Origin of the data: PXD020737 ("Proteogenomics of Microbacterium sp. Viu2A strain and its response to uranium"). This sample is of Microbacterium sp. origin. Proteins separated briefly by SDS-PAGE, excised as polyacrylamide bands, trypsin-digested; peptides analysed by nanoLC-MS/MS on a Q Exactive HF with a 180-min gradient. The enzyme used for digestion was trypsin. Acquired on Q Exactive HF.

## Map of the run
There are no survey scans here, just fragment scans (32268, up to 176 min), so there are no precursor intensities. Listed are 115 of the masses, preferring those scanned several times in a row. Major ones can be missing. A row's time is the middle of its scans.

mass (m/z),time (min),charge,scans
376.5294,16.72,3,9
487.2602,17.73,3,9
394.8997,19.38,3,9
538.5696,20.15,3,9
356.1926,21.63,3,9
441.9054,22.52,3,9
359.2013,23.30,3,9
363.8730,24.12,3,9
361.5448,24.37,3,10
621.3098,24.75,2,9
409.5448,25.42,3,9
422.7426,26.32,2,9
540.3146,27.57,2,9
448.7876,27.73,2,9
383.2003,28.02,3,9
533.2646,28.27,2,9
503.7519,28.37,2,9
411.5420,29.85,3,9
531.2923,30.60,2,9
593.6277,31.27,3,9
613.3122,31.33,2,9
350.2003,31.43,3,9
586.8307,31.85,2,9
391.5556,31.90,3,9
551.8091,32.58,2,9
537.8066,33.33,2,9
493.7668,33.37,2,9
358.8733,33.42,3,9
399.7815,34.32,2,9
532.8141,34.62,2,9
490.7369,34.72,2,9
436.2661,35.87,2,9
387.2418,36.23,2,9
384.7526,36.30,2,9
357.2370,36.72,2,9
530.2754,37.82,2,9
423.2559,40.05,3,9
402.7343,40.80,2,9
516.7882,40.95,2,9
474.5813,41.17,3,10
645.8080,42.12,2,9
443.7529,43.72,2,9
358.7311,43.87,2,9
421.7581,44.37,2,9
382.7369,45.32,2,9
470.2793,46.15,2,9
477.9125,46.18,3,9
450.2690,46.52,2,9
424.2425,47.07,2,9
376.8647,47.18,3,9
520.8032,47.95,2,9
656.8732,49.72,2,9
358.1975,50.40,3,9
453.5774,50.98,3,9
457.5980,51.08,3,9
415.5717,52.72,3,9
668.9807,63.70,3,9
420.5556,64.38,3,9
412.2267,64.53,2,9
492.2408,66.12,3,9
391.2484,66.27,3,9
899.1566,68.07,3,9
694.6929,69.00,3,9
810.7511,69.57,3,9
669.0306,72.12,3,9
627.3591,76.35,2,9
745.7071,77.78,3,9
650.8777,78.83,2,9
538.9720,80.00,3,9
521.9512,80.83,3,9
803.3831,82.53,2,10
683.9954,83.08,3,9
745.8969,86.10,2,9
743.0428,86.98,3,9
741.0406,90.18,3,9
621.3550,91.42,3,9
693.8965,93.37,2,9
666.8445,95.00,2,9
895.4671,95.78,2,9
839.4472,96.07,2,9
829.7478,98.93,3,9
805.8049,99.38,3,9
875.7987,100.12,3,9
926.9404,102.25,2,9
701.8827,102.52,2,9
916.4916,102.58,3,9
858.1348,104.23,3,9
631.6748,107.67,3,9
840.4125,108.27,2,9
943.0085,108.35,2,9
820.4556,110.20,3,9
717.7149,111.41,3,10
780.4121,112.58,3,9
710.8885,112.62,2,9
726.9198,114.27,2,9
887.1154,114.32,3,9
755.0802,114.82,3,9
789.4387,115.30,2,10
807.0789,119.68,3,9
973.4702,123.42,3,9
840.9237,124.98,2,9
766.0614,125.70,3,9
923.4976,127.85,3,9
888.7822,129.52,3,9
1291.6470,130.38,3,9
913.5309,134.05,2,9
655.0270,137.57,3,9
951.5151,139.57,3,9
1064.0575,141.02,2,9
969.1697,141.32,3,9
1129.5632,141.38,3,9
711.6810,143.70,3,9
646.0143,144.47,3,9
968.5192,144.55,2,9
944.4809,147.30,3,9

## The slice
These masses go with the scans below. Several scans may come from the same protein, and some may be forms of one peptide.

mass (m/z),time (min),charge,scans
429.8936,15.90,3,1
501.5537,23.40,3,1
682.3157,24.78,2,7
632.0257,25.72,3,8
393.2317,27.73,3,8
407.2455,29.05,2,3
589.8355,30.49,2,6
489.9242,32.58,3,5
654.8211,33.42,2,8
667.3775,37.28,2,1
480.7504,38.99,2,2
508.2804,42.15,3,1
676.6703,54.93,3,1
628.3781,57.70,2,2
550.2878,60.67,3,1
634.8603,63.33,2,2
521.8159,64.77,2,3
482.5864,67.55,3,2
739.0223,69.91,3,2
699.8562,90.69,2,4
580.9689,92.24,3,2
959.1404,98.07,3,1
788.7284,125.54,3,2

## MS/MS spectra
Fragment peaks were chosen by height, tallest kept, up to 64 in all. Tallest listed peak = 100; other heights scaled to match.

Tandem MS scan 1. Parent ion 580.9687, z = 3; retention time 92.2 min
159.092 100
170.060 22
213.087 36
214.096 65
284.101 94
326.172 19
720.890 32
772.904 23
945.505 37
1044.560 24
Assignments:
- 945.505: y8
- 1044.560: y9
- 720.890: y13(2+)
- 284.101: b2-NH3
- 213.087: int PD
- 326.172: int PDI
- 159.092: imm W
Ranked matches:
1. WNPDIAVDLAERVDK - 60%

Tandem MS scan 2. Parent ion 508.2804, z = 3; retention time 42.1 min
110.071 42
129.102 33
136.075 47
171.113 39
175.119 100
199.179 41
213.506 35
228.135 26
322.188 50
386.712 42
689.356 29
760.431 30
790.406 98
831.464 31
Assignments:
- 175.119: y1
- 760.431: y6
- 831.464: y7
- 171.113: b2
- 228.135: int GVA
- 136.075: imm Y
Ranked matches:
1. LGVAYSTAKENITR - 90%

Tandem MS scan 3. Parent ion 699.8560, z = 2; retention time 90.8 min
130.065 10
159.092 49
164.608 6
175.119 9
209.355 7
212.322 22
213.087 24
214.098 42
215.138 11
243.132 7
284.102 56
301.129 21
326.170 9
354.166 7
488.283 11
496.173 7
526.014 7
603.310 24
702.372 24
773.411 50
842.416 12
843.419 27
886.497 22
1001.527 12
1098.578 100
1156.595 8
Assignments:
- 175.119: y1
- 488.283: y4
- 603.310: y5
- 702.372: y6
- 773.411: y7
- 886.497: y8
- 1001.527: y9
- 1098.578: y10
- 301.129: b2
- 284.102: b2-NH3
- 213.087: int PD
- 326.170: int PDI
- 159.092: imm W
Ranked matches:
1. WNPDIAVDLAER - 99%

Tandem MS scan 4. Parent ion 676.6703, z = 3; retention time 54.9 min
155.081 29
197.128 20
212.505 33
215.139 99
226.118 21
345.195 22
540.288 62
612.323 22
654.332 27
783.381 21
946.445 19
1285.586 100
Assignments:
- 540.288: y5
- 654.332: y6
- 783.381: y7
- 946.445: y8
- 1285.586: y11
- 215.139: a2
- 155.081: int PG
- 226.118: int PGA
Ranked matches:
1. EIPGAFKPNQYENPNGPR - 90%

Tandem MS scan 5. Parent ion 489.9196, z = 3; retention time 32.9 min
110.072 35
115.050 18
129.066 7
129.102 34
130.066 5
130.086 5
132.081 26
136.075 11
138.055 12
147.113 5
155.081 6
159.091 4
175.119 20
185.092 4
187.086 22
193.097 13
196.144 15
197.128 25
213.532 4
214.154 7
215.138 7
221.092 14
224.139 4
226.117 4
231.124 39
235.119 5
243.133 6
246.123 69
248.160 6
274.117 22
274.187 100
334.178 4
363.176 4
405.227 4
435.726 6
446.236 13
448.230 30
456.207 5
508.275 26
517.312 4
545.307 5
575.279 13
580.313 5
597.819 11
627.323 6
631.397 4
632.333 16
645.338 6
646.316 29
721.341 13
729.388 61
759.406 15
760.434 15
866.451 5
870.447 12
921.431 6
Assignments:
- 175.119: y1
- 274.187: y2
- 446.236: y4
- 545.307: y5
- 632.333: y6
- 729.388: y7
- 866.451: y8
- 597.819: y11(2+)
- 274.117: b2
- 721.341: b6-H2O
- 246.123: a2
- 185.092: int PS
- 235.119: int HP
- 456.207: int PSVGD
- 110.072: imm H
- 159.091: imm W
Ranked matches:
1. SWAEKHPSVGDVR - 90%

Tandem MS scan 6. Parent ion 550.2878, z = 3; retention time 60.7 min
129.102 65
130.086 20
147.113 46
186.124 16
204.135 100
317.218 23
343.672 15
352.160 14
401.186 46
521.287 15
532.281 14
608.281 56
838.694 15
Assignments:
- 147.113: y1
- 204.135: y2
- 317.218: y3
- 343.672: b6(2+)
- 401.186: b7(2+)
- 129.102: y1-H2O
- 130.086: y1-NH3
- 186.124: y2-H2O
- 608.281: b11-H2O(2+)
Ranked matches:
1. RSFGTHDMTLSVIGK - 90%

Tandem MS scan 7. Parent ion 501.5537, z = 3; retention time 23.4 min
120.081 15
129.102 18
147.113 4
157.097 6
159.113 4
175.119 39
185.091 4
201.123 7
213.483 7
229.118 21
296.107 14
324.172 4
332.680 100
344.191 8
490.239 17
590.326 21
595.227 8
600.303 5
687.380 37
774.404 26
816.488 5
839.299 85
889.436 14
Assignments:
- 175.119: y1
- 332.680: y5(2+)
- 595.227: b4
- 839.299: b6
- 324.172: y5-NH3(2+)
- 296.107: a2
- 490.239: int DFRA
- 120.081: imm F
Ranked matches:
1. C[Carbamidomethyl]YRDEDFRADR - 90%

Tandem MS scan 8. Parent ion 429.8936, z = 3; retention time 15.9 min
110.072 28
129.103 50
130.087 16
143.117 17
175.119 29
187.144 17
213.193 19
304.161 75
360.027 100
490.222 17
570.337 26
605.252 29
Assignments:
- 175.119: y1
- 304.161: y2
- 490.222: y4
- 605.252: y5
- 570.337: b5
- 143.117: a2
Ranked matches:
1. AVRDKLDADER - 99%

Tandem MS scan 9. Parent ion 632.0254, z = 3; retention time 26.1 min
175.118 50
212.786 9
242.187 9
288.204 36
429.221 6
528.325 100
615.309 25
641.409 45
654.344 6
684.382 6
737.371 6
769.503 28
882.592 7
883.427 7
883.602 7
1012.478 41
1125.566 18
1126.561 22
Assignments: none made
Ranked matches: unassigned

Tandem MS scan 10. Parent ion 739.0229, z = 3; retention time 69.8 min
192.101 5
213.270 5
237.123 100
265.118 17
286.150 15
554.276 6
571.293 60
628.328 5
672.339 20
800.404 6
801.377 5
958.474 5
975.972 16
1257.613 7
Assignments:
- 571.293: y5
- 286.150: y5(2+)
- 672.339: y6
- 800.404: y7
- 958.474: y9
- 975.972: y17(2+)
- 265.118: b2
- 554.276: y5-NH3
- 237.123: a2
Ranked matches:
1. TYGQVFREFEGTQTPGNQR - 90%

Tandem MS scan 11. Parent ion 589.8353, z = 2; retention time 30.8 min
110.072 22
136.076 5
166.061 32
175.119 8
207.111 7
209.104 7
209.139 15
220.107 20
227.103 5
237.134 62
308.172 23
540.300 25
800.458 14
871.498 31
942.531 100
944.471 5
Assignments:
- 175.119: y1
- 800.458: y7
- 871.498: y8
- 942.531: y9
- 540.300: y10(2+)
- 237.134: b2
- 308.172: b3
- 209.139: a2
- 209.104: int HA
- 110.072: imm H
Ranked matches:
1. VHAAEQAALIR - 99%

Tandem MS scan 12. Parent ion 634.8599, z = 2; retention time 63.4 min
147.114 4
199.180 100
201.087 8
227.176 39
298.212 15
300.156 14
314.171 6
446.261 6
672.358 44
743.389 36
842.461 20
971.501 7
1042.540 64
Assignments:
- 147.114: y1
- 446.261: y4
- 672.358: y6
- 743.389: y7
- 842.461: y8
- 971.501: y9
- 1042.540: y10
- 227.176: b2
- 298.212: b3
- 199.180: a2
- 201.087: int AE
- 300.156: int AEV
- 314.171: int IAE
Ranked matches:
1. LIAEVAPEGLEK - 99%

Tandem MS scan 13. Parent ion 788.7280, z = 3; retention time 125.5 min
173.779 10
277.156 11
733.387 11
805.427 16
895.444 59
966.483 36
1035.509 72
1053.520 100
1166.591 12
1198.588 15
Assignments:
- 895.444: y7
- 966.483: y8
- 1053.520: y9
- 1166.591: y10
- 805.427: b7
- 1035.509: b9
- 1198.588: b10
- 277.156: int YL
Ranked matches:
1. RADTLTFTEYLSAYEDLVTR - 90%

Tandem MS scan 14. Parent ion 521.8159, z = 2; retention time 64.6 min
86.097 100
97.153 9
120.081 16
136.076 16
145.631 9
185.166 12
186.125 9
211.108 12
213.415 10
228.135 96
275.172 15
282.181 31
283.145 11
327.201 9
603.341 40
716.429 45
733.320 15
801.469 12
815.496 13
Assignments:
- 275.172: y3
- 603.341: y6
- 716.429: y7
- 815.496: y8
- 228.135: b2
- 327.201: b3
- 186.125: y2-H2O
- 211.108: b2-NH3
- 86.097: imm L/I
Ranked matches:
1. LNVLTNIAGK - 90%

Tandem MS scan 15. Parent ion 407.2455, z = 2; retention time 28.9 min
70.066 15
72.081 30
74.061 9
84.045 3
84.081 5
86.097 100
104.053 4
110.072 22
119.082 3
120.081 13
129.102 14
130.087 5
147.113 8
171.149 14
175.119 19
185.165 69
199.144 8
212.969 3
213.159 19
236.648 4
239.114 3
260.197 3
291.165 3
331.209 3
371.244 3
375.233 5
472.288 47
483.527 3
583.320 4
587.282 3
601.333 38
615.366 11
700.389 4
Assignments:
- 175.119: y1
- 375.233: y3
- 472.288: y4
- 236.648: y4(2+)
- 601.333: y5
- 700.389: y6
- 213.159: b2
- 583.320: y5-H2O
- 185.165: a2
- 70.066: imm P
- 72.081: imm V
- 74.061: imm T
- 84.045: imm E-H2O
- 86.097: imm L/I
Ranked matches:
1. IVEPTVR - 98%

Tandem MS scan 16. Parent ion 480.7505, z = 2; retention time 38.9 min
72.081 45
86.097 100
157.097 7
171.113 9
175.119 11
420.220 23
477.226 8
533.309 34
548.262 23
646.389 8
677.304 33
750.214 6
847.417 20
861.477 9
Assignments:
- 175.119: y1
- 477.226: y4
- 548.262: y5
- 677.304: y6
- 847.417: y8
- 171.113: b2
- 86.097: imm L/I
Ranked matches:
1. LGLEAAC[Carbamidomethyl]AR - 99%
Likely interfering peptide: VGGTILGTSR/2 at m/z 480.78, with b2 157.097, y4 420.220, y5 533.309, y6 646.389, y9 861.477

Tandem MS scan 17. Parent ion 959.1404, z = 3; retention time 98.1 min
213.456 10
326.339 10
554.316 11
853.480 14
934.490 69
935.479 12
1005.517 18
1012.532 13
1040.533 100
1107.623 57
Assignments:
- 934.490: y10
- 1005.517: y11
- 1040.533: b9
Ranked matches:
1. DTQTREPLVPFNASGADAAPMGAFAAAAK - 60%

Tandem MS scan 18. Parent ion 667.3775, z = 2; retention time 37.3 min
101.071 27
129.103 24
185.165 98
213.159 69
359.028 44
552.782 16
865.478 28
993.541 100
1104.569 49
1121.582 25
Assignments:
- 865.478: y8
- 993.541: y10
- 1121.582: y11
- 213.159: b2
- 129.103: y1-H2O
- 1104.569: y11-NH3
- 552.782: y11-NH3(2+)
- 185.165: a2
- 101.071: imm Q
Ranked matches:
1. VIQGAGSGEFLKK - 90%

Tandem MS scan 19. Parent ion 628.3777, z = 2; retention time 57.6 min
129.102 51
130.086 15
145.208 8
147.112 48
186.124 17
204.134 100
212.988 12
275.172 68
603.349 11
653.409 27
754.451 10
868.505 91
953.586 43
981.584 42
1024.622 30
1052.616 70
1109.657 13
Assignments:
- 147.112: y1
- 204.134: y2
- 275.172: y3
- 603.349: y6
- 653.409: b6
- 754.451: b7
- 868.505: b8
- 981.584: b9
- 1052.616: b10
- 1109.657: b11
- 129.102: y1-H2O
- 130.086: y1-NH3
- 186.124: y2-H2O
- 1024.622: y10-H2O
- 953.586: a9
Ranked matches:
1. GRLNVLTNIAGK - 99%

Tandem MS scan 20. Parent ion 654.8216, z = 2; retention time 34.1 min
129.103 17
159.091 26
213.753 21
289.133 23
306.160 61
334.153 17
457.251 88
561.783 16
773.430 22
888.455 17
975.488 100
Assignments:
- 457.251: y4
- 773.430: y7
- 888.455: y8
- 975.488: y9
- 561.783: y10(2+)
- 334.153: b2
- 306.160: a2
- 159.091: imm W
Ranked matches:
1. WFSDSTKPGQR - 99%

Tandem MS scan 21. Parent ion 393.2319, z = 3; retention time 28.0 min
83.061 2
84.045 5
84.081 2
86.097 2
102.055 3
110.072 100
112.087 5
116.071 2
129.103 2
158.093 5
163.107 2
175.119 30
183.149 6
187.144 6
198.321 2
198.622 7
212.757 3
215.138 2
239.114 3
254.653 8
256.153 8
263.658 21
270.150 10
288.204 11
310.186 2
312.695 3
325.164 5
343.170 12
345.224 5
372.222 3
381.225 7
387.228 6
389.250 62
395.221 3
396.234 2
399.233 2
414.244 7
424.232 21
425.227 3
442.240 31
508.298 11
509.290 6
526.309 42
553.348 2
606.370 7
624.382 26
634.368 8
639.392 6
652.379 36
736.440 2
Assignments:
- 175.119: y1
- 288.204: y2
- 389.250: y3
- 526.309: y4
- 263.658: y4(2+)
- 639.392: y5
- 736.440: y6
- 343.170: b3
- 442.240: b4
- 270.150: b5(2+)
- 652.379: b6
- 395.221: b7(2+)
- 158.093: y1-NH3
- 372.222: y3-NH3
- 508.298: y4-H2O
- 254.653: y4-H2O(2+)
- 325.164: b3-H2O
- 424.232: b4-H2O
- 634.368: b6-H2O
- 102.055: a1
- 414.244: a4
- 624.382: a6
- 387.228: parent-H2O(3+)
- 187.144: int TL-CO
- 215.138: int TL
- 239.114: int HT
- 84.045: imm E-H2O
- 86.097: imm L/I
- 110.072: imm H
- 112.087: imm R-NH3
Ranked matches:
1. EGRVPLHTLR - 99%

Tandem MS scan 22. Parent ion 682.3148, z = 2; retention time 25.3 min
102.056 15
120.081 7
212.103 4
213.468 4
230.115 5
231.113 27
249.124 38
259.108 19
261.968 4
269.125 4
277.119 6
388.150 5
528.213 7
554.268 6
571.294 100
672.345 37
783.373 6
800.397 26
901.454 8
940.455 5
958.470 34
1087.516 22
Relative to scan 10, the neutral mass is about 851.43 Da lighter. Shared peaks include that scan's y5, y6, y7 and y9.
Assignments:
- 571.294: y5
- 672.345: y6
- 800.397: y7
- 901.454: y8
- 958.470: y9
- 1087.516: y10
- 277.119: b2
- 554.268: y5-NH3
- 783.373: y7-NH3
- 940.455: y9-H2O
- 259.108: b2-H2O
- 388.150: b3-H2O
- 102.056: a1
- 249.124: a2
- 212.103: int TQ-H2O
- 230.115: int TQ
- 269.125: int PGN
- 120.081: imm F
Ranked matches:
1. EFEGTQTPGNQR - 99%

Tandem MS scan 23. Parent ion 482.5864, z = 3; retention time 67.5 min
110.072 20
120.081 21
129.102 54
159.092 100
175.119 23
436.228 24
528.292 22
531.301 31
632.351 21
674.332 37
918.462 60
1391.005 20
Assignments:
- 175.119: y1
- 436.228: y3
- 674.332: y5
- 918.462: y7
- 528.292: b5
- 110.072: imm H
- 120.081: imm F
- 159.092: imm W
Ranked matches:
1. KGGVWPFTHFNR - 90%

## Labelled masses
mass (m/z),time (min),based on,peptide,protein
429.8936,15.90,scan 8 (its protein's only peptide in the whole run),AVRDKLDADER,Class II fructose-bisphosphate aldolase (A0ACD4B6E3) (rests on one peptide)
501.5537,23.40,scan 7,C[Carbamidomethyl]YRDEDFRADR,aspS
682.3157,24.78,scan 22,EFEGTQTPGNQR,Multifunctional oxoglutarate decarboxylase/oxoglutarate dehydrogenase thiamine pyrophosphate-binding subunit/dihydrolipoyllysine-residue succinyltransferase subunit (A0AAD3ZZE2)
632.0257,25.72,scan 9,unlabelled,-
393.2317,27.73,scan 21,EGRVPLHTLR,rpsC
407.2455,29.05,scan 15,IVEPTVR,Aspartate aminotransferase family protein (A0AAD3X5C3)
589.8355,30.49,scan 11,VHAAEQAALIR,Multifunctional oxoglutarate decarboxylase/oxoglutarate dehydrogenase thiamine pyrophosphate-binding subunit/dihydrolipoyllysine-residue succinyltransferase subunit (A0AAD3ZZE2)
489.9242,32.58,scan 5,SWAEKHPSVGDVR,Aspartate aminotransferase family protein (A0AAD3X5C3)
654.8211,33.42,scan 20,WFSDSTKPGQR,rpsC
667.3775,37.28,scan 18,VIQGAGSGEFLKK,Multifunctional oxoglutarate decarboxylase/oxoglutarate dehydrogenase thiamine pyrophosphate-binding subunit/dihydrolipoyllysine-residue succinyltransferase subunit (A0AAD3ZZE2)
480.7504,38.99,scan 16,LGLEAAC[Carbamidomethyl]AR,Response regulator (A0AAJ6ASL8)
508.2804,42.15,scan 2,LGVAYSTAKENITR,Response regulator (A0AAJ6ASL8)
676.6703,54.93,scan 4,EIPGAFKPNQYENPNGPR,Cystathionine beta-synthase (A0A4Y4B6P2)
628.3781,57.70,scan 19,GRLNVLTNIAGK,Multifunctional oxoglutarate decarboxylase/oxoglutarate dehydrogenase thiamine pyrophosphate-binding subunit/dihydrolipoyllysine-residue succinyltransferase subunit (A0AAD3ZZE2)
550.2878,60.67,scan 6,RSFGTHDMTLSVIGK,MBL fold metallo-hydrolase (A0AAD3X544)
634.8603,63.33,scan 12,LIAEVAPEGLEK,Aspartate aminotransferase family protein (A0AAD3X5C3)
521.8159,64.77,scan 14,LNVLTNIAGK,Multifunctional oxoglutarate decarboxylase/oxoglutarate dehydrogenase thiamine pyrophosphate-binding subunit/dihydrolipoyllysine-residue succinyltransferase subunit (A0AAD3ZZE2)
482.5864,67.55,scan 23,KGGVWPFTHFNR,Aspartate aminotransferase family protein (A0AAD3X5C3)
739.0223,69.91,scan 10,TYGQVFREFEGTQTPGNQR,Multifunctional oxoglutarate decarboxylase/oxoglutarate dehydrogenase thiamine pyrophosphate-binding subunit/dihydrolipoyllysine-residue succinyltransferase subunit (A0AAD3ZZE2)
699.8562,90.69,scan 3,WNPDIAVDLAER,Multifunctional oxoglutarate decarboxylase/oxoglutarate dehydrogenase thiamine pyrophosphate-binding subunit/dihydrolipoyllysine-residue succinyltransferase subunit (A0AAD3ZZE2)
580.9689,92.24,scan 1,WNPDIAVDLAERVDK (uncertain),"Multifunctional oxoglutarate decarboxylase/oxoglutarate dehydrogenase thiamine pyrophosphate-binding subunit/dihydrolipoyllysine-residue succinyltransferase subunit (A0AAD3ZZE2), if the peptide is right"
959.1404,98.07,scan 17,DTQTREPLVPFNASGADAAPMGAFAAAAK (uncertain),"Aspartate aminotransferase family protein (A0AAD3X5C3), if the peptide is right"
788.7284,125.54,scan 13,RADTLTFTEYLSAYEDLVTR,Multifunctional oxoglutarate decarboxylase/oxoglutarate dehydrogenase thiamine pyrophosphate-binding subunit/dihydrolipoyllysine-residue succinyltransferase subunit (A0AAD3ZZE2)

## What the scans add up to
- Scans 2 and 16: 2 peptides of Response regulator (PWF71_05645, A0AAJ6ASL8, Microbacterium maritypicum). These scans cover residues 15-23 and 169-182 of its 219 residues.
- Scans 3, 10, 11, 13, 14, 18, 19 and 22: 8 peptides of Multifunctional oxoglutarate decarboxylase/oxoglutarate dehydrogenase thiamine pyrophosphate-binding subunit/dihydrolipoyllysine-residue succinyltransferase subunit (F6W70_06085, A0AAD3ZZE2, Microbacterium maritypicum). These scans cover residues 235-254, 333-345, 373-384, 559-589 and 1212-1222 of its 1228 residues. Scan 1 may belong here too.
- Scans 5, 12, 15 and 23: 4 peptides of Aspartate aminotransferase family protein (F6W70_04275, A0AAD3X5C3, Microbacterium maritypicum). These scans cover residues 110-121, 356-375 and 417-428 of its 462 residues. Scan 17 may belong here too.
- Scans 20 and 21: 2 peptides of 30S ribosomal protein S3 (rpsC, A0ACD4B4N2, Microbacterium maritypicum). These scans cover residues 22-32 and 174-183 of its 251 residues.